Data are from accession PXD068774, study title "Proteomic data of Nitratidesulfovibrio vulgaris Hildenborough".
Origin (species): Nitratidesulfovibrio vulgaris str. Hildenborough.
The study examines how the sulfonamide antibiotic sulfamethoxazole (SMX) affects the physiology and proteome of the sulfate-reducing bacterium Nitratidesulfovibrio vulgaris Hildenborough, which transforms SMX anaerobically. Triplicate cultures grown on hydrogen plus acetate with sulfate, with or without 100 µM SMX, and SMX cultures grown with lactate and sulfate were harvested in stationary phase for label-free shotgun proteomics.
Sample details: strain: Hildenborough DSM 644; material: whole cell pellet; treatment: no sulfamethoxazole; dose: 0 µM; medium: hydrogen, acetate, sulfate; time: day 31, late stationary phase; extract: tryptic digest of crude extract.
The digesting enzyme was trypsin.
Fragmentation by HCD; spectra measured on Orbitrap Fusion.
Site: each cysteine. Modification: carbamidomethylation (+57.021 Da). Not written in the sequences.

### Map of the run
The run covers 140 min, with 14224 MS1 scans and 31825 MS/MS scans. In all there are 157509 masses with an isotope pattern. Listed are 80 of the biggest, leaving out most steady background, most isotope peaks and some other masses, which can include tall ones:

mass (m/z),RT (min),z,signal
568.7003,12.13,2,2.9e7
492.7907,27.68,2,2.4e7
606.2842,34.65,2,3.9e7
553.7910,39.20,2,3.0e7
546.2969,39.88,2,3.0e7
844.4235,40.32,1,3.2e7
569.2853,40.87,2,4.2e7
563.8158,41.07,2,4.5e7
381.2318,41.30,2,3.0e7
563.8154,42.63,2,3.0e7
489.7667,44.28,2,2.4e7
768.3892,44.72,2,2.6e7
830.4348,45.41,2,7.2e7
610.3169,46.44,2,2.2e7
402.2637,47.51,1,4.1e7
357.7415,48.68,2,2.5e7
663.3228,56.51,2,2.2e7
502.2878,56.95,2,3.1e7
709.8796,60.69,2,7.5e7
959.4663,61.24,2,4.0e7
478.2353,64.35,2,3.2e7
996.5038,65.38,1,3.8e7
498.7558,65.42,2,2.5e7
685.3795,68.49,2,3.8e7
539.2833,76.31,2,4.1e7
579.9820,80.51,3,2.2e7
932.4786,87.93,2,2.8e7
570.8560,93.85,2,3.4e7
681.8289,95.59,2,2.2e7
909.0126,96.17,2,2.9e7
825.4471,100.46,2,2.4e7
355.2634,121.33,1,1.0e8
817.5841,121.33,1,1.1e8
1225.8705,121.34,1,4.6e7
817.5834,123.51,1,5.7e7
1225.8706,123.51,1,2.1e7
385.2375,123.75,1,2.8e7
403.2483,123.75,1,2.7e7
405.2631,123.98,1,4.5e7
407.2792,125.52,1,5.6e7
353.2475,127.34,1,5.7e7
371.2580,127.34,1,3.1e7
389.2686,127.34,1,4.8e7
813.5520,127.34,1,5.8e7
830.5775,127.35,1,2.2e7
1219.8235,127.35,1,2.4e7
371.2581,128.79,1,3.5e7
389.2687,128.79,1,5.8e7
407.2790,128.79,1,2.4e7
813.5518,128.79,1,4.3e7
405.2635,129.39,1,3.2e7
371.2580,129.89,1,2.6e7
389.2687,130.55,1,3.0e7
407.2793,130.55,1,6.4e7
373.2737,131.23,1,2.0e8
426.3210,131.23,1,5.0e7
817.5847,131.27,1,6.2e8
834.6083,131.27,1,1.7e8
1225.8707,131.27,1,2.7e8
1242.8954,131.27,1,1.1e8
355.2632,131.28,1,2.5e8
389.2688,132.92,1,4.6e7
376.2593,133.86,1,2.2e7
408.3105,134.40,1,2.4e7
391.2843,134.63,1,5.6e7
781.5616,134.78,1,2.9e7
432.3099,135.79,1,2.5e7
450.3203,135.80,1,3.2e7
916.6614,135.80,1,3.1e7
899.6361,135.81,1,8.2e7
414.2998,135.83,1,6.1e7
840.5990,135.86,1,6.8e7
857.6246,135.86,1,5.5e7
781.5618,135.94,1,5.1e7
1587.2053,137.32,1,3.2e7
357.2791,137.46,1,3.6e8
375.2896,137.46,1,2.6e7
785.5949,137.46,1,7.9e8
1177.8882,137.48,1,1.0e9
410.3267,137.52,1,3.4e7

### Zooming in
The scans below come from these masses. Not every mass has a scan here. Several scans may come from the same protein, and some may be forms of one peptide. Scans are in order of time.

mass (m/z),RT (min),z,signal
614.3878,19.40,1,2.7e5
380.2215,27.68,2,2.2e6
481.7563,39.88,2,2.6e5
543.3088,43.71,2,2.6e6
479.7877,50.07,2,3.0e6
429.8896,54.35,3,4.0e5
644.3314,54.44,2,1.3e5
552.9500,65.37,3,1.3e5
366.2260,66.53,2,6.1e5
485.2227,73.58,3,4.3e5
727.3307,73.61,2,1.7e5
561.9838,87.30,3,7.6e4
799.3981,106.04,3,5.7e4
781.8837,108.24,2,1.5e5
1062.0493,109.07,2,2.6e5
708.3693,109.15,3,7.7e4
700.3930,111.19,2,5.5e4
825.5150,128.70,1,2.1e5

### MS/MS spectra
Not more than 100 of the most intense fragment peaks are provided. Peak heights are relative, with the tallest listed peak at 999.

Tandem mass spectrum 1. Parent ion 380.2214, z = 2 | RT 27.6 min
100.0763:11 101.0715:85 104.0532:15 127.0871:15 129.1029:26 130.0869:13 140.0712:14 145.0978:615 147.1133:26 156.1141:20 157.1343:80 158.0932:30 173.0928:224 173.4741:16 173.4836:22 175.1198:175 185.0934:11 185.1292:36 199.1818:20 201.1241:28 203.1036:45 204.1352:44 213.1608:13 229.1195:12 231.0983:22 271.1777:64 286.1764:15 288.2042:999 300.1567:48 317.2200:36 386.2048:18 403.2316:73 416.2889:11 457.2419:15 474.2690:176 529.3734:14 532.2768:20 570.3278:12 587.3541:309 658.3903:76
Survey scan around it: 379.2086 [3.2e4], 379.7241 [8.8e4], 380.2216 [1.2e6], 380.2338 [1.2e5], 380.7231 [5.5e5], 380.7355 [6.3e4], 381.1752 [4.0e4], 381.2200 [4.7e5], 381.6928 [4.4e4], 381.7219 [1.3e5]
Possible sequences:
1. TALADIR, 95%
Peak assignments: 175.1198 -> y1 +R; 288.2042 -> y2 +I; 403.2316 -> y3 +D; 474.2690 -> y4 +A; 587.3541 -> y5 +L; 658.3903 -> y6 +A; 173.0928 -> b2 +TA; 286.1764 -> b3 +L; 158.0932 -> y1-NH3; 271.1777 -> y2-NH3; 386.2048 -> y3-NH3; 457.2419 -> y4-NH3; 570.3278 -> y5-NH3; 145.0978 -> a2; 157.1343 -> internal-AL-CO; 185.1292 -> internal-AL; 201.1241 -> internal-DI-CO; 229.1195 -> internal-DI; 300.1567 -> internal-LAD

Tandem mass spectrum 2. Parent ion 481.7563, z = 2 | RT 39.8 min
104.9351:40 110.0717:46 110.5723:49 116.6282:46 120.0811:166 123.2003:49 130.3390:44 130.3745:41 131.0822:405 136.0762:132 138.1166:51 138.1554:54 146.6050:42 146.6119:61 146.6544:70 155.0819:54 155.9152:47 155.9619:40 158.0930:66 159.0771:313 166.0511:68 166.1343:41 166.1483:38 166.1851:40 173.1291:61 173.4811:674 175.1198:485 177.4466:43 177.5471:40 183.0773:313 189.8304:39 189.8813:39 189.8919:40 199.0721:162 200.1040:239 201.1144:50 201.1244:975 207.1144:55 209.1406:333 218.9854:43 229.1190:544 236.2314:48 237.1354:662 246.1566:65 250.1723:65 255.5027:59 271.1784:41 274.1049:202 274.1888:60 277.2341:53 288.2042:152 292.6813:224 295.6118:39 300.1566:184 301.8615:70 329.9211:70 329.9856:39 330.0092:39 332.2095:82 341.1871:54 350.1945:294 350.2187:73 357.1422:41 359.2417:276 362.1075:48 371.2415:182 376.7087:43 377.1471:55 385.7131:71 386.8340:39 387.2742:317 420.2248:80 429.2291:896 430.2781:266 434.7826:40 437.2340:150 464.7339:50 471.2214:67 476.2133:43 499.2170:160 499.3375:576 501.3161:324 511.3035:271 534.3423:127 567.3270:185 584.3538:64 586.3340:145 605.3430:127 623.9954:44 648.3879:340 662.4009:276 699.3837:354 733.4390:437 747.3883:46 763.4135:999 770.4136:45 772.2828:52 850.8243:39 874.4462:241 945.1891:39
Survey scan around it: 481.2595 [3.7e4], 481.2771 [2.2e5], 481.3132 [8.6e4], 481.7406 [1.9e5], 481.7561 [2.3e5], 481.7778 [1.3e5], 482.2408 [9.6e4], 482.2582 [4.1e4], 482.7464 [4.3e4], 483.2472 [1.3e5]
Possible sequences:
1. AQDNFVLR, 99%
Peak assignments: 175.1198 -> y1 +R; 288.2042 -> y2 +L; 387.2742 -> y3 +V; 534.3423 -> y4 +F; 648.3879 -> y5 +N; 763.4135 -> y6 +D; 200.1040 -> b2 +AQ; 158.0930 -> y1-NH3; 271.1784 -> y2-NH3; 874.4462 -> y7-NH3; 437.2340 -> y7-H2O^2+; 183.0773 -> b2-NH3; 377.1471 -> internal-DNF; 476.2133 -> internal-DNFV; 120.0811 -> immonium F

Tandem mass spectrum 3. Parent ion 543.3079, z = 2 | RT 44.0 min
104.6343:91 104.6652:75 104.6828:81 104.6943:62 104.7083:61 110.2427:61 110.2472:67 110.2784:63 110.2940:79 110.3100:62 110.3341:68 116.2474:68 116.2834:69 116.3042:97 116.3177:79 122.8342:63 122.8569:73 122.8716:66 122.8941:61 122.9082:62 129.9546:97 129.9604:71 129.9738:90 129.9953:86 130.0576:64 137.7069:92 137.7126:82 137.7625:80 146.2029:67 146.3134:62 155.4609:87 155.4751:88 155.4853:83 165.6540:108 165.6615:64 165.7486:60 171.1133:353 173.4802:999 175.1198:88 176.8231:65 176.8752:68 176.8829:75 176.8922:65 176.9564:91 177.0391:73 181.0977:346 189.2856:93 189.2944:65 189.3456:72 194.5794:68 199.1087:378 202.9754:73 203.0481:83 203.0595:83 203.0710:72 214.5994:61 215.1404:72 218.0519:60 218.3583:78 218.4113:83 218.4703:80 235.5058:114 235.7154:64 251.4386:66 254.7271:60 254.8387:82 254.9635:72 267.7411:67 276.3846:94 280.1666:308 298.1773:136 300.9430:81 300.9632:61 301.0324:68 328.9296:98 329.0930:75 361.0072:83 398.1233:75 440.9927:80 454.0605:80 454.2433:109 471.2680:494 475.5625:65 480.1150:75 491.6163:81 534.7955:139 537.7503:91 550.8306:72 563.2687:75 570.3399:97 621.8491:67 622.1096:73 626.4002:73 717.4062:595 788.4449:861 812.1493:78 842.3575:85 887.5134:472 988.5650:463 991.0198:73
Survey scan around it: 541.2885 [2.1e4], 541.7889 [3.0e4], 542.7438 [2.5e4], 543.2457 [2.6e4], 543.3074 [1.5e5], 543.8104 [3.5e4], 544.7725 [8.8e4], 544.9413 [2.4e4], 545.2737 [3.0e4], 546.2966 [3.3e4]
Possible sequences:
1. PTVAFVPQAR, 99%
Peak assignments: 175.1198 -> y1 +R; 471.2680 -> y4 +PQA; 570.3399 -> y5 +V; 717.4062 -> y6 +F; 788.4449 -> y7 +A; 887.5134 -> y8 +V; 988.5650 -> y9 +T; 199.1087 -> b2 +PT; 298.1773 -> b3 +V; 454.2433 -> y4-NH3; 181.0977 -> b2-H2O; 280.1666 -> b3-H2O; 171.1133 -> a2; 534.7955 -> precursor-NH3^2+

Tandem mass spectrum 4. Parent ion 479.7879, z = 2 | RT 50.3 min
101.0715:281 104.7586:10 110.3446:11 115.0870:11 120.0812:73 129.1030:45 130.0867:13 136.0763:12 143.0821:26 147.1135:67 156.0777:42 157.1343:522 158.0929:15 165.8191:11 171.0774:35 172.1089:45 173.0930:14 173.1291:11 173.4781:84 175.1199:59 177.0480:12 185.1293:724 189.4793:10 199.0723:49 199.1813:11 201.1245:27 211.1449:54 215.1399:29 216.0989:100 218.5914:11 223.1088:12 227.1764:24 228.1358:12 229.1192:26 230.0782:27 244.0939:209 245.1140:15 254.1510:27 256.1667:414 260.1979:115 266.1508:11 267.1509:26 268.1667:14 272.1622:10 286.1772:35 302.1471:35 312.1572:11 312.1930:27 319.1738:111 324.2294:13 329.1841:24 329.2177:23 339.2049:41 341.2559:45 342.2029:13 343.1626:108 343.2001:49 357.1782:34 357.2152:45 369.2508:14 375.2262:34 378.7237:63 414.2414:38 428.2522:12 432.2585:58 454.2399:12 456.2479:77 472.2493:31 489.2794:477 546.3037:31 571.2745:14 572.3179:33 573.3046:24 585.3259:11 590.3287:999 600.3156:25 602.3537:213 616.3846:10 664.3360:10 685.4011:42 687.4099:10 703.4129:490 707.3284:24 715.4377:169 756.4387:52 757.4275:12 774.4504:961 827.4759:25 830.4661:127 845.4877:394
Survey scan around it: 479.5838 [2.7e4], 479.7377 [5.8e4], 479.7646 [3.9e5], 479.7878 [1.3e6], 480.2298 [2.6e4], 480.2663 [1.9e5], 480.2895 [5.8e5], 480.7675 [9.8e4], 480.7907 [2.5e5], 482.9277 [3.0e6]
Possible sequences:
1. LAALTGLGSR, 99%
Peak assignments: 175.1199 -> y1 +R; 319.1738 -> y3 +GS; 432.2585 -> y4 +L; 489.2794 -> y5 +G; 590.3287 -> y6 +T; 703.4129 -> y7 +L; 774.4504 -> y8 +A; 845.4877 -> y9 +A; 185.1293 -> b2 +LA; 256.1667 -> b3 +A; 369.2508 -> b4 +L; 158.0929 -> y1-NH3; 302.1471 -> y3-NH3; 472.2493 -> y5-NH3; 572.3179 -> y6-H2O; 573.3046 -> y6-NH3; 685.4011 -> y7-H2O; 756.4387 -> y8-H2O; 757.4275 -> y8-NH3; 378.7237 -> y8-H2O^2+; 827.4759 -> y9-H2O; 157.1343 -> a2; 341.2559 -> a4; 115.0870 -> internal-AA-CO; 143.0821 -> internal-AA; 215.1399 -> internal-LT; 228.1358 -> internal-GLG; 254.1510 -> internal-LTG-H2O; 268.1667 -> internal-ALT-H2O; 272.1622 -> internal-LTG; 286.1772 -> internal-ALT; 329.1841 -> internal-TGLG; 343.2001 -> internal-ALTG; 357.2152 -> internal-AALT

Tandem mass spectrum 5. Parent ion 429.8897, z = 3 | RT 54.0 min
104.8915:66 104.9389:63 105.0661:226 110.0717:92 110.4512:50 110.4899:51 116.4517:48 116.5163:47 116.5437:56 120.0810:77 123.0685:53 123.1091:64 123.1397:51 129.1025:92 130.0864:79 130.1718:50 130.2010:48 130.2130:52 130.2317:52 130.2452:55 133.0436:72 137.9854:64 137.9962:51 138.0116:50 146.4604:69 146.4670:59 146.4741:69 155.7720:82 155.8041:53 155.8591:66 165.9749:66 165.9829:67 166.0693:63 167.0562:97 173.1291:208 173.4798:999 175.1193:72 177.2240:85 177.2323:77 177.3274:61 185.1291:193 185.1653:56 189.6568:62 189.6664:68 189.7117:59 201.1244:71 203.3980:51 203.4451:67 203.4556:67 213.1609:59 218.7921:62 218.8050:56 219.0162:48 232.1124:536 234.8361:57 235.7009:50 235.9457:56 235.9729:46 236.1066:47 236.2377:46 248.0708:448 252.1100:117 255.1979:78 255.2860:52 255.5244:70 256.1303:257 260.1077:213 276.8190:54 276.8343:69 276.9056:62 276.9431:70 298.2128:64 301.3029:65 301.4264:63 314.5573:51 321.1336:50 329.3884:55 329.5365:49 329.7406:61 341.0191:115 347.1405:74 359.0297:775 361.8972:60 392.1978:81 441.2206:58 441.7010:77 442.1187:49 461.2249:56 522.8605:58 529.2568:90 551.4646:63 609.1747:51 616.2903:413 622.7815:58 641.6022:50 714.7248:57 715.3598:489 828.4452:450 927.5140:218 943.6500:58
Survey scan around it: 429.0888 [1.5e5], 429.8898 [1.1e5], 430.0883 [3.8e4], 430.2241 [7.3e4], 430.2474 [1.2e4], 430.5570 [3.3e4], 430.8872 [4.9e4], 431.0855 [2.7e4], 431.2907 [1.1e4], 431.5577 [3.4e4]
Possible sequences:
1. LSCVIVSHNMK, 99%
Peak assignments: 392.1978 -> y3 +NMK; 529.2568 -> y4 +H; 616.2903 -> y5 +S; 715.3598 -> y6 +V; 828.4452 -> y7 +I; 927.5140 -> y8 +V; 201.1244 -> b2 +LS; 129.1025 -> y1-H2O; 130.0864 -> y1-NH3; 173.1291 -> a2; 347.1405 -> internal-SCV; 110.0717 -> immonium H; 133.0436 -> immonium C(cam)

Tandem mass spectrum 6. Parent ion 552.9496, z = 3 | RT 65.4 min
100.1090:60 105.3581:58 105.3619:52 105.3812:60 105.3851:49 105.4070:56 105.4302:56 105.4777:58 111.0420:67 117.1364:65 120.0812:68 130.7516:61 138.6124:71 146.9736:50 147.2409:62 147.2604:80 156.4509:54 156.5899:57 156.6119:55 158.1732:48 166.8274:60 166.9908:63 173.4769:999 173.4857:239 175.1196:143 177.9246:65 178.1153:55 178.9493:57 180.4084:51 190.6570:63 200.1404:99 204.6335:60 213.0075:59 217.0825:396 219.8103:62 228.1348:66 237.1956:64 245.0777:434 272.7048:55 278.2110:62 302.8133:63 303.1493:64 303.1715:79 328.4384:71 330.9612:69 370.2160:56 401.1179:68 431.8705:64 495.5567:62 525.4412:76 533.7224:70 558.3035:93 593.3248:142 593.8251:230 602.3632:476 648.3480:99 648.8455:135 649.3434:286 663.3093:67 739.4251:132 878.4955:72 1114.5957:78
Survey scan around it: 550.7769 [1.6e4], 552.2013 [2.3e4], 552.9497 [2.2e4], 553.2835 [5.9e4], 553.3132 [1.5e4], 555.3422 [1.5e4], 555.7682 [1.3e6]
Possible sequences:
1. DEVQAFDLHGTAVVR, 90%
Peak assignments: 175.1196 -> y1 +R; 602.3632 -> y6; 739.4251 -> y7 +H; 370.2160 -> y7^2+; 1114.5957 -> y10 +FDL; 593.3248 -> y11^2+ +A; 245.0777 -> b2 +DE; 648.3480 -> y12-H2O^2+; 648.8455 -> y12-NH3^2+; 217.0825 -> a2; 120.0812 -> immonium F

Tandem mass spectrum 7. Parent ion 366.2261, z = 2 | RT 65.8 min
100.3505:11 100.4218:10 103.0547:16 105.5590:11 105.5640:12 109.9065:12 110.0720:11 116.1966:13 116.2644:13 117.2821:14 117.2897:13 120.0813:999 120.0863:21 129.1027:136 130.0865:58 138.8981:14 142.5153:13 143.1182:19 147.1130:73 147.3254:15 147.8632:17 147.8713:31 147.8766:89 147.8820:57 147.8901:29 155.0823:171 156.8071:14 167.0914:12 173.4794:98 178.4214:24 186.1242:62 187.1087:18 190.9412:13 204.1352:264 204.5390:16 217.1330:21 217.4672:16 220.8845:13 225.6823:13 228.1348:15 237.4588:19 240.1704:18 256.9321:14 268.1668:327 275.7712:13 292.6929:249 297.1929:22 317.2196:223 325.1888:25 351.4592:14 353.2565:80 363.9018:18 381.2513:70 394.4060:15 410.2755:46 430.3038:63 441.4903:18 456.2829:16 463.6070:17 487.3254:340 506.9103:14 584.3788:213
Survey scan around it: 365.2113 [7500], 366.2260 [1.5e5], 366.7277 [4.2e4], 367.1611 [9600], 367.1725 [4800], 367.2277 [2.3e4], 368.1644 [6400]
Possible sequences:
1. FPGLLGK, 99%
Peak assignments: 147.1130 -> y1 +K; 204.1352 -> y2 +G; 317.2196 -> y3 +L; 430.3038 -> y4 +L; 487.3254 -> y5 +G; 584.3788 -> y6 +P; 292.6929 -> y6^2+; 129.1027 -> y1-H2O; 130.0865 -> y1-NH3; 186.1242 -> y2-H2O; 187.1087 -> y2-NH3; 217.1330 -> a2; 155.0823 -> internal-PG; 268.1668 -> internal-PGL; 381.2513 -> internal-PGLL; 120.0813 -> immonium F

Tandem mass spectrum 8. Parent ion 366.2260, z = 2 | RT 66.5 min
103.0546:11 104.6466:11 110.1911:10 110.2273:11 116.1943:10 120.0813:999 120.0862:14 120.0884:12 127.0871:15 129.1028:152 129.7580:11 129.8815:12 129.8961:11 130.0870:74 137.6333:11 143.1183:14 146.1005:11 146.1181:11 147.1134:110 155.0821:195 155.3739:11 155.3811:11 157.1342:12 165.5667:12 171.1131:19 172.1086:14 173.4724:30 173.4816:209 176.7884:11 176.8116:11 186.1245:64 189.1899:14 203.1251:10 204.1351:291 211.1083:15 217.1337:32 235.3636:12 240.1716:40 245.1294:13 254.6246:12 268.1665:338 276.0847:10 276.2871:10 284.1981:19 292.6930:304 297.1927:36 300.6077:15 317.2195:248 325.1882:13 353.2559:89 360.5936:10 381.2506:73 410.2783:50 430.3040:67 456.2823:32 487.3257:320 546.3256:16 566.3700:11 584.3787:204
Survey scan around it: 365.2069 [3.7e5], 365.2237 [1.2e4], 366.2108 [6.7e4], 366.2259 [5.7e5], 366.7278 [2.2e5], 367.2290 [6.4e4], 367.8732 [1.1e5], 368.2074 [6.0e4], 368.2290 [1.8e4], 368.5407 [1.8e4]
Same precursor as scan 7. Shared peaks include scan 7's y1, y2, y3, y4, y5, y6 and y6^2+.
Possible sequences:
1. FPGLLGK, 99%
Peak assignments: 147.1134 -> y1 +K; 204.1351 -> y2 +G; 317.2195 -> y3 +L; 430.3040 -> y4 +L; 487.3257 -> y5 +G; 584.3787 -> y6 +P; 292.6930 -> y6^2+; 245.1294 -> b2 +FP; 129.1028 -> y1-H2O; 130.0870 -> y1-NH3; 186.1245 -> y2-H2O; 217.1337 -> a2; 127.0871 -> internal-PG-CO; 143.1183 -> internal-GL-CO; 155.0821 -> internal-PG; 171.1131 -> internal-GL; 268.1665 -> internal-PGL; 284.1981 -> internal-GLL; 381.2506 -> internal-PGLL; 120.0813 -> immonium F

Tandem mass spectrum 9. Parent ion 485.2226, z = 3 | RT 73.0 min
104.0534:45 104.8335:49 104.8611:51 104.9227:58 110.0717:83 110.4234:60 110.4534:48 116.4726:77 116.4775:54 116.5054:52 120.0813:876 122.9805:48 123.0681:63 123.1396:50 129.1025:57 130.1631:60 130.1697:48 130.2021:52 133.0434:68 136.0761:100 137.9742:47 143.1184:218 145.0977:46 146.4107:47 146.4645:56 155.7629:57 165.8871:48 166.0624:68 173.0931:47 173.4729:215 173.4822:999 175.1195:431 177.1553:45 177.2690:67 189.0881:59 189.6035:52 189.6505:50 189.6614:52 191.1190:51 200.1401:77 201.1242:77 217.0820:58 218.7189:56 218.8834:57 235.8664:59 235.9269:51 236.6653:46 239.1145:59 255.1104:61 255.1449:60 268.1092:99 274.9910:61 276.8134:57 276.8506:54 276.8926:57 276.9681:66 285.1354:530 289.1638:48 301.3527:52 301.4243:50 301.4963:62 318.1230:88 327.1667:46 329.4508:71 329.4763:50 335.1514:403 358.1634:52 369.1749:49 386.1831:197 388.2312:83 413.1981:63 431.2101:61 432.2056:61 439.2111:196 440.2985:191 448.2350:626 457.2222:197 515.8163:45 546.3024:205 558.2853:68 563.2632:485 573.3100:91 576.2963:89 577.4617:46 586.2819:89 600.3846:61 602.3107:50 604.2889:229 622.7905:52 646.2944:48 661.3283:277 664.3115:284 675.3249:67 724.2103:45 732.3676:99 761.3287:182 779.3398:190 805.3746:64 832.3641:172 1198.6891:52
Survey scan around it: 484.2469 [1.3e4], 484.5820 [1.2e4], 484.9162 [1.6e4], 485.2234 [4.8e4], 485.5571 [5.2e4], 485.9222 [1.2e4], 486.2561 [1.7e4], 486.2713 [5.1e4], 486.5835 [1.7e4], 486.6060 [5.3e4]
Possible sequences:
1. FHTAFADTDLCR, 99%
Peak assignments: 175.1195 -> y1 +R; 335.1514 -> y2 +C; 448.2350 -> y3 +L; 563.2632 -> y4 +D; 664.3115 -> y5 +T; 779.3398 -> y6 +D; 285.1354 -> b2 +FH; 386.1831 -> b3 +T; 457.2222 -> b4 +A; 604.2889 -> b5 +F; 675.3249 -> b6 +A; 318.1230 -> y2-NH3; 431.2101 -> y3-NH3; 646.2944 -> y5-H2O; 761.3287 -> y6-H2O; 832.3641 -> y7-H2O; 439.2111 -> b4-H2O; 586.2819 -> b5-H2O; 576.2963 -> a5; 145.0977 -> internal-TA-CO; 173.0931 -> internal-TA; 189.0881 -> internal-DT-CO; 217.0820 -> internal-DT; 239.1145 -> internal-HT; 110.0717 -> immonium H; 120.0813 -> immonium F; 133.0434 -> immonium C(cam)

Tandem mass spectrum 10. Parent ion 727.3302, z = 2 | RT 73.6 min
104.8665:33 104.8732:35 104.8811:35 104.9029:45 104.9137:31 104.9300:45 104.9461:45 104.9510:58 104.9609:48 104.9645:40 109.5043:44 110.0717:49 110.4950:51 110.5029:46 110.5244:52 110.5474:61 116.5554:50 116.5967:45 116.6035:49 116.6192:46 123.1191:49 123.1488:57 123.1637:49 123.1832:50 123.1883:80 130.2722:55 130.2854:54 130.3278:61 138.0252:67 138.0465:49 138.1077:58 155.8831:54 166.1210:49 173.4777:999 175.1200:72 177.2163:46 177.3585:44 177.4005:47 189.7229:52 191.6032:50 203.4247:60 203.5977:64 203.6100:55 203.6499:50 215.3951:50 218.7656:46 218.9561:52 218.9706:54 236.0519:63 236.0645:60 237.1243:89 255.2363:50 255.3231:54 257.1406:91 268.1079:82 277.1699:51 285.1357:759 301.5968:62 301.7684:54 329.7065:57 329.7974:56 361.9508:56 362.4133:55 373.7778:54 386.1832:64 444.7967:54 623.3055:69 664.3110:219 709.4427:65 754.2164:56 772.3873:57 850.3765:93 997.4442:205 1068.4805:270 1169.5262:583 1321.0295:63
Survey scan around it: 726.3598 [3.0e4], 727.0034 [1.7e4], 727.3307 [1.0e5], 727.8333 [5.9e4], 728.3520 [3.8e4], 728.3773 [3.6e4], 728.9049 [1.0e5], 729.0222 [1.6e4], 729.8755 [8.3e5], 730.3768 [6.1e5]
Same neutral mass as scan 9, at another charge. Recurring here: that scan's b2, b3, y1 and y5.
Possible sequences:
1. FHTAFADTDLCR, 99%
Peak assignments: 175.1200 -> y1 +R; 664.3110 -> y5; 850.3765 -> y7 +AD; 997.4442 -> y8 +F; 1068.4805 -> y9 +A; 1169.5262 -> y10 +T; 285.1357 -> b2 +FH; 386.1832 -> b3 +T; 257.1406 -> a2; 110.0717 -> immonium H

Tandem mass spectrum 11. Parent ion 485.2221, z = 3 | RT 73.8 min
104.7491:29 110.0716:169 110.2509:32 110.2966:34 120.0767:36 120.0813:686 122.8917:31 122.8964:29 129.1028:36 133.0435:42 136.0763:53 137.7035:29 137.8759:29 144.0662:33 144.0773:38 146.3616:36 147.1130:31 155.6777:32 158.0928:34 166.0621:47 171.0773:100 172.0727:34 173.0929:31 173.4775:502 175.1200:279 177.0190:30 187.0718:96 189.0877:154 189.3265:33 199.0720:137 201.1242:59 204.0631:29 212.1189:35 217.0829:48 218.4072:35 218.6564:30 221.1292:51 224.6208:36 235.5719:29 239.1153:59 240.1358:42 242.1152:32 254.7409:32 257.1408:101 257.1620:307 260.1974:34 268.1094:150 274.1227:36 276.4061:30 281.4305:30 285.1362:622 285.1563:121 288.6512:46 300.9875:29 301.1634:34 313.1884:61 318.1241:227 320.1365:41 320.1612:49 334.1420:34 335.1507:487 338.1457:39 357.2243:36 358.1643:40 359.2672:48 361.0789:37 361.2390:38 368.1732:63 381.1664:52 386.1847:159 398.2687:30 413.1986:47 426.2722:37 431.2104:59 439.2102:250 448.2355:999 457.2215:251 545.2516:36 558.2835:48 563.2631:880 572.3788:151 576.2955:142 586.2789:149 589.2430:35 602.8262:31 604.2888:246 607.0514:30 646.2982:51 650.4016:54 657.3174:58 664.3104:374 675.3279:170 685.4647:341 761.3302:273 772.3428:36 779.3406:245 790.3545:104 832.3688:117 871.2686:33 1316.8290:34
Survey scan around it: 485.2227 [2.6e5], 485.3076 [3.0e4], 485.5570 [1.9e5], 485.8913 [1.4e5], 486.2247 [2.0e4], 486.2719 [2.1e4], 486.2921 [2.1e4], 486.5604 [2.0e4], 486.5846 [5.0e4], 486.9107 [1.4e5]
Same neutral mass as scan 10, at another charge and at about the same time. The peaks in common include scan 10's b2, b3, y1 and y5.
Possible sequences:
1. FHTAFADTDLCR, 99%
Peak assignments: 175.1200 -> y1 +R; 335.1507 -> y2 +C; 448.2355 -> y3 +L; 224.6208 -> y3^2+; 563.2631 -> y4 +D; 664.3104 -> y5 +T; 779.3406 -> y6 +D; 285.1362 -> b2 +FH; 386.1847 -> b3 +T; 457.2215 -> b4 +A; 604.2888 -> b5 +F; 675.3279 -> b6 +A; 790.3545 -> b7 +D; 158.0928 -> y1-NH3; 318.1241 -> y2-NH3; 431.2104 -> y3-NH3; 545.2516 -> y4-H2O; 646.2982 -> y5-H2O; 761.3302 -> y6-H2O; 381.1664 -> y6-H2O^2+; 832.3688 -> y7-H2O; 368.1732 -> b3-H2O; 439.2102 -> b4-H2O; 586.2789 -> b5-H2O; 657.3174 -> b6-H2O; 772.3428 -> b7-H2O; 257.1408 -> a2; 576.2955 -> a5; 173.0929 -> internal-TA; 187.0718 -> internal-AD; 189.0877 -> internal-DT-CO; 199.0720 -> internal-DT-H2O; 217.0829 -> internal-DT; 239.1153 -> internal-HT; 274.1227 -> internal-LC; 320.1612 -> internal-TAF; 334.1420 -> internal-FAD; 110.0716 -> immonium H; 120.0813 -> immonium F; 133.0435 -> immonium C(cam)

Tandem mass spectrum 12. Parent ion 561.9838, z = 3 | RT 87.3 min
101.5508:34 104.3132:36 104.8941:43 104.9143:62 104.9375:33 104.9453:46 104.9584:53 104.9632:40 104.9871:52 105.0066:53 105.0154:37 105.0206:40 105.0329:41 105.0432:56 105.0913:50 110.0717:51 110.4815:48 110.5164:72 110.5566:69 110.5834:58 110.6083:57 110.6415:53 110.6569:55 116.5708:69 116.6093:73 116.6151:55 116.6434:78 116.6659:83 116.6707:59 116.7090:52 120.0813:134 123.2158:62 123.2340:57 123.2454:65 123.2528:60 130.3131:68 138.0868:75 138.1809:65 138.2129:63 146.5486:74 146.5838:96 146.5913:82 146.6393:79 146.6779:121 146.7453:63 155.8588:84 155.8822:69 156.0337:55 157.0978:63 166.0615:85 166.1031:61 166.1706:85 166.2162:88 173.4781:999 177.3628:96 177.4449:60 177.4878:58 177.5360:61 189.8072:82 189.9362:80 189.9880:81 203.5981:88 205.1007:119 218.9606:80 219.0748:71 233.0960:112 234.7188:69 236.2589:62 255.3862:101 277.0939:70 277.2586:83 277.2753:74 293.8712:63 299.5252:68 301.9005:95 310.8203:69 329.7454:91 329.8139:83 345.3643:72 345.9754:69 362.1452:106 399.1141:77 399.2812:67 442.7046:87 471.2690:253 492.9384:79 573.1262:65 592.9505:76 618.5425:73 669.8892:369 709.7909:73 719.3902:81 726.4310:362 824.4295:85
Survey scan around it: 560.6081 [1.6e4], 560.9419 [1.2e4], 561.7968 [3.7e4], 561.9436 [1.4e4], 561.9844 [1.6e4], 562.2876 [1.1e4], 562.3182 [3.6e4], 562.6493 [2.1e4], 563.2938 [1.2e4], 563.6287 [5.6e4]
Possible sequences:
1. TMLPRPTVAFVPQAR, 60%
2. anything else, 40%
Peak assignments: 471.2690 -> y4; 669.8892 -> y12^2+; 726.4310 -> y13^2+ +L; 233.0960 -> b2 +TM; 205.1007 -> a2; 120.0813 -> immonium F

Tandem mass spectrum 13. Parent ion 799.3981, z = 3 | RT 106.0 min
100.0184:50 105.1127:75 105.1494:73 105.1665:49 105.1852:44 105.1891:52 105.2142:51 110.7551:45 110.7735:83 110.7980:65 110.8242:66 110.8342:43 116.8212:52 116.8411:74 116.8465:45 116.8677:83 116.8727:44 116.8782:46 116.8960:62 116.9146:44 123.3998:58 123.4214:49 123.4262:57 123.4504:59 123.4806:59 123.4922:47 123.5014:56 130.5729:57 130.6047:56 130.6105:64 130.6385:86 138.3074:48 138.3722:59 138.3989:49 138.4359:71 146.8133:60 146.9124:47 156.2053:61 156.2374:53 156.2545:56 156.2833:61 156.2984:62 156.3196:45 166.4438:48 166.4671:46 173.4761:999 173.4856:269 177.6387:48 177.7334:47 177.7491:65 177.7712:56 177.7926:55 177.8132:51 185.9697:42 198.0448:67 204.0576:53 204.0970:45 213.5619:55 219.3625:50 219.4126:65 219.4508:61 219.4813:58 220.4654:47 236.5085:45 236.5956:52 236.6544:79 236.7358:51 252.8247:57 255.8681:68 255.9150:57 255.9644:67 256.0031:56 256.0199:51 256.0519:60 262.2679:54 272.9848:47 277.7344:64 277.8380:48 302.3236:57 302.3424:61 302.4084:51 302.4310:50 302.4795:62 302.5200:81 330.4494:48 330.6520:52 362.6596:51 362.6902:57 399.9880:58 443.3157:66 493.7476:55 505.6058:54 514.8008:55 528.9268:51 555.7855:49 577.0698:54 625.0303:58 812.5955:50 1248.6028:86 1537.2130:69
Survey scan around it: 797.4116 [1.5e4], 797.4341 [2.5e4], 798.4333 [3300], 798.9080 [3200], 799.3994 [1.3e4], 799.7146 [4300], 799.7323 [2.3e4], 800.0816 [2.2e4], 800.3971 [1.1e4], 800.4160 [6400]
Possible sequences:
1. TAYADVTIVDVPFDAGWATAANK, 60%
2. anything else, 40%
Peak assignments: 1248.6028 -> y12; 493.7476 -> y10-H2O^2+

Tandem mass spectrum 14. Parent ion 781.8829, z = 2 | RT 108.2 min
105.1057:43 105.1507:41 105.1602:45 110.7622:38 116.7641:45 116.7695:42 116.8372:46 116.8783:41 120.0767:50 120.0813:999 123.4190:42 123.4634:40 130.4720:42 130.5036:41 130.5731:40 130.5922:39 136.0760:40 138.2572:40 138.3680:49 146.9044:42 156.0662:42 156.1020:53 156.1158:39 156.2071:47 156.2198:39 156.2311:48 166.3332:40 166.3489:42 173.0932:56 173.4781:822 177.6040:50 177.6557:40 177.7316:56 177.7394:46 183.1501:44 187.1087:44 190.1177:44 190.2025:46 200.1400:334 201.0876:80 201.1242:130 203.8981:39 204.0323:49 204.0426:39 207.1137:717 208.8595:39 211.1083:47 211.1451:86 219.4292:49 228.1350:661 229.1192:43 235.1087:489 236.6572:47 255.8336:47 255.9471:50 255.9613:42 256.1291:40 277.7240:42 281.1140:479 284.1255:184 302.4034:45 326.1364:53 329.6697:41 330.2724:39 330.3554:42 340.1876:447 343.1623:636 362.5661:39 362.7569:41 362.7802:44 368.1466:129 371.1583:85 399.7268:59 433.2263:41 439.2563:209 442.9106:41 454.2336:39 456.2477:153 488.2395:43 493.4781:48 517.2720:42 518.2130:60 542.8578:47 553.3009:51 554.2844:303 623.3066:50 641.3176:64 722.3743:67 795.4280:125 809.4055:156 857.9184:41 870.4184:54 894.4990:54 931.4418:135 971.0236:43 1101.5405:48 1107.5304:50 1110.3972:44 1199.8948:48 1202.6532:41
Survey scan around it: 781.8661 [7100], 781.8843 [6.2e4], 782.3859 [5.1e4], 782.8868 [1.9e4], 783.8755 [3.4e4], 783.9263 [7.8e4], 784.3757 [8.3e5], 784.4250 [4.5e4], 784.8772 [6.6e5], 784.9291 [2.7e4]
Possible sequences:
1. NLDLPLEVDSVSFD, 99%
Peak assignments: 281.1140 -> y2 +FD; 368.1466 -> y3 +S; 1107.5304 -> y10; 228.1350 -> b2 +NL; 343.1623 -> b3 +D; 456.2477 -> b4 +L; 553.3009 -> b5 +P; 795.4280 -> b7 +LE; 894.4990 -> b8 +V; 211.1083 -> b2-NH3; 326.1364 -> b3-NH3; 200.1400 -> a2; 340.1876 -> internal-PLE; 439.2563 -> internal-LDLP; 554.2844 -> internal-PLEVD; 641.3176 -> internal-PLEVDS; 120.0813 -> immonium F

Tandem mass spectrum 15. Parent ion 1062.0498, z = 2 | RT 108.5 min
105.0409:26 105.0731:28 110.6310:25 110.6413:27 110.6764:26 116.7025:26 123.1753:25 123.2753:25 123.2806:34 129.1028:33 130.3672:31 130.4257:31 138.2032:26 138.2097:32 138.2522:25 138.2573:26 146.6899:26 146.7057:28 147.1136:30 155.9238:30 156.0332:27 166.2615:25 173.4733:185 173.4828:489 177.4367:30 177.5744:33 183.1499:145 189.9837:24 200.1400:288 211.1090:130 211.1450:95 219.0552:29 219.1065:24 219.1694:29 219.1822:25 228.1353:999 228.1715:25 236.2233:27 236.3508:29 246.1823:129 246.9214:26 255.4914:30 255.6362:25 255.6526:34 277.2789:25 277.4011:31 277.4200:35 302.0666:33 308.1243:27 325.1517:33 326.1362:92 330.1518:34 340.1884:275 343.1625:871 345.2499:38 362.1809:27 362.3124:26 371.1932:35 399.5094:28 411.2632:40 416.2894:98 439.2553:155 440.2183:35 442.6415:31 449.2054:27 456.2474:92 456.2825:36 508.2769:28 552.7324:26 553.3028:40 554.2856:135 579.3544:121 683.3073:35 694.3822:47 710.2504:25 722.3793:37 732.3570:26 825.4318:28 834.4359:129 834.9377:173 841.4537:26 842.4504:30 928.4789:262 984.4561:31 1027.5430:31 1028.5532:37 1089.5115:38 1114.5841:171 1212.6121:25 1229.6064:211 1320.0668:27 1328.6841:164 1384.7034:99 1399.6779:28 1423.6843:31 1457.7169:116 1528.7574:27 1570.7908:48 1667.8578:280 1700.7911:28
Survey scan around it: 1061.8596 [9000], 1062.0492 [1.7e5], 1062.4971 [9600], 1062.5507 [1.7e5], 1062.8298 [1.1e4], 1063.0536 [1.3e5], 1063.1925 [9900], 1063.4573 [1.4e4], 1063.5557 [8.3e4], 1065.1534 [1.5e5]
Against scan 14, this peptide measures about 560.33 Da heavier. The peaks in common include that scan's b2, b3, b4 and b5. Moved by the same mass: that scan's y2 to 841.4537 (y7 here), y3 to 928.4789 (y8 here), y10 to 1667.8578 (y15 here).
Possible sequences:
1. NLDLPLEVDSVSFDYAVVK, 99%
Peak assignments: 147.1136 -> y1 +K; 246.1823 -> y2 +V; 345.2499 -> y3 +V; 416.2894 -> y4 +A; 579.3544 -> y5 +Y; 694.3822 -> y6 +D; 841.4537 -> y7 +F; 928.4789 -> y8 +S; 1027.5430 -> y9 +V; 1114.5841 -> y10 +S; 1229.6064 -> y11 +D; 1328.6841 -> y12 +V; 1457.7169 -> y13 +E; 1570.7908 -> y14 +L; 1667.8578 -> y15 +P; 834.4359 -> y15^2+; 228.1353 -> b2 +NL; 343.1625 -> b3 +D; 456.2474 -> b4 +L; 553.3028 -> b5 +P; 129.1028 -> y1-H2O; 228.1715 -> y2-H2O; 825.4318 -> y15-H2O^2+; 211.1090 -> b2-NH3; 325.1517 -> b3-H2O; 326.1362 -> b3-NH3; 200.1400 -> a2; 183.1499 -> internal-LP-CO; 211.1450 -> internal-LP; 340.1884 -> internal-PLE; 439.2553 -> internal-LDLP; 449.2054 -> internal-VSFD; 554.2856 -> internal-PLEVD; 834.9377 -> y15^2+ iso1; 1028.5532 -> y9 iso1

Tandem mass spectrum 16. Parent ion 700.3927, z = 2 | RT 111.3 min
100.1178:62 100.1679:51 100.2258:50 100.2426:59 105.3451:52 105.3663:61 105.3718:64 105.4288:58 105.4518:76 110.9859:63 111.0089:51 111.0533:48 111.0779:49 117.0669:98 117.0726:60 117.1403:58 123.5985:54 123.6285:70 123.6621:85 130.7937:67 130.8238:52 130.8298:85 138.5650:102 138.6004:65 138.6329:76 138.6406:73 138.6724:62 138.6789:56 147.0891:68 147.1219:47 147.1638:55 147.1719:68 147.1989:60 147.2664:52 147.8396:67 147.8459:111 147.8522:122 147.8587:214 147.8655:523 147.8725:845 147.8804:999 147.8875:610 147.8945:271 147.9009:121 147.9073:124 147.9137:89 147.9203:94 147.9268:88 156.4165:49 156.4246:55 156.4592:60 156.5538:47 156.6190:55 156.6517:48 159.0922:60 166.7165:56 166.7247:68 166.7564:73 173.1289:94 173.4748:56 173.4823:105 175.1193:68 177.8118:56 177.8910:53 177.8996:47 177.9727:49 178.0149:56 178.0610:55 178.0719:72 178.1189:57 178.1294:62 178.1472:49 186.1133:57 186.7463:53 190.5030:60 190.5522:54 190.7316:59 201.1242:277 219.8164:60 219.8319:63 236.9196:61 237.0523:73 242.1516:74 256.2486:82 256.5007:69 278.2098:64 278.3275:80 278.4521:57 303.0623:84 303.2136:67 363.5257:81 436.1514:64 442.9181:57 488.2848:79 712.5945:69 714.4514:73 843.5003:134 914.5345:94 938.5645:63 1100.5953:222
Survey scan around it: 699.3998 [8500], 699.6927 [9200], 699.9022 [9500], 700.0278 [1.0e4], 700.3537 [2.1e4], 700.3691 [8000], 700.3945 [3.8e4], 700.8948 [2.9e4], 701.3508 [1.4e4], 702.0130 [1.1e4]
Possible sequences:
1. SLVGEAEIIVVDR, 90%
Peak assignments: 175.1193 -> y1 +R; 488.2848 -> y4 +VVD; 714.4514 -> y6 +II; 843.5003 -> y7 +E; 914.5345 -> y8 +A; 1100.5953 -> y10 +GE; 201.1242 -> b2 +SL; 173.1289 -> a2

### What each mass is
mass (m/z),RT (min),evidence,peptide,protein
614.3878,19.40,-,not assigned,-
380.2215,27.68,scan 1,TALADIR,"Glycosyl transferase, group 2 family protein (Q72AD8)"
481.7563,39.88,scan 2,AQDNFVLR,"Glycosyl transferase, group 2 family protein (Q72AD8)"
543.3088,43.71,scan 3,PTVAFVPQAR,"Glycosyl transferase, group 2 family protein (Q72AD8)"
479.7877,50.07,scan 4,LAALTGLGSR,"Glycosyl transferase, group 2 family protein (Q72AD8)"
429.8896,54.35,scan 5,LSCVIVSHNMK,"Glycosyl transferase, group 2 family protein (Q72AD8)"
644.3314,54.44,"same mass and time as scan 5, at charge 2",LSCVIVSHNMK,"Glycosyl transferase, group 2 family protein (Q72AD8)"
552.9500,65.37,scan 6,DEVQAFDLHGTAVVR,"Glycosyl transferase, group 2 family protein (Q72AD8)"
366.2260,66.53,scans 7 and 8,FPGLLGK,"Glycosyl transferase, group 2 family protein (Q72AD8)"
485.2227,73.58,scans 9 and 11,FHTAFADTDLCR,"Glycosyl transferase, group 2 family protein (Q72AD8)"
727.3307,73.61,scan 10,FHTAFADTDLCR,"Glycosyl transferase, group 2 family protein (Q72AD8)"
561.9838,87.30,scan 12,TMLPRPTVAFVPQAR (uncertain),"Glycosyl transferase, group 2 family protein (Q72AD8), if the peptide is right"
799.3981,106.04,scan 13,TAYADVTIVDVPFDAGWATAANK (uncertain),"Glycosyl transferase, group 2 family protein (Q72AD8), if the peptide is right"
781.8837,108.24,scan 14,NLDLPLEVDSVSFD,"Glycosyl transferase, group 2 family protein (Q72AD8)"
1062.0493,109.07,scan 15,NLDLPLEVDSVSFDYAVVK,"Glycosyl transferase, group 2 family protein (Q72AD8)"
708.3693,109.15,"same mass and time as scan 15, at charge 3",NLDLPLEVDSVSFDYAVVK,"Glycosyl transferase, group 2 family protein (Q72AD8)"
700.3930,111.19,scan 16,SLVGEAEIIVVDR,"Glycosyl transferase, group 2 family protein (Q72AD8)"
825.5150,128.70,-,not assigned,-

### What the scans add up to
- Scans 1, 2, 3, 4, 5, 6, 7, 8, 9, 10, 11, 14, 15 and 16: 11 peptides of Glycosyl transferase, group 2 family protein (DVU_2059, Q72AD8). These scans cover residues 3-13, 25-44, 136-152, 167-185, 199-210, 220-229 and 232-254 of its 330 residues. Scans 12 and 13 may belong here too.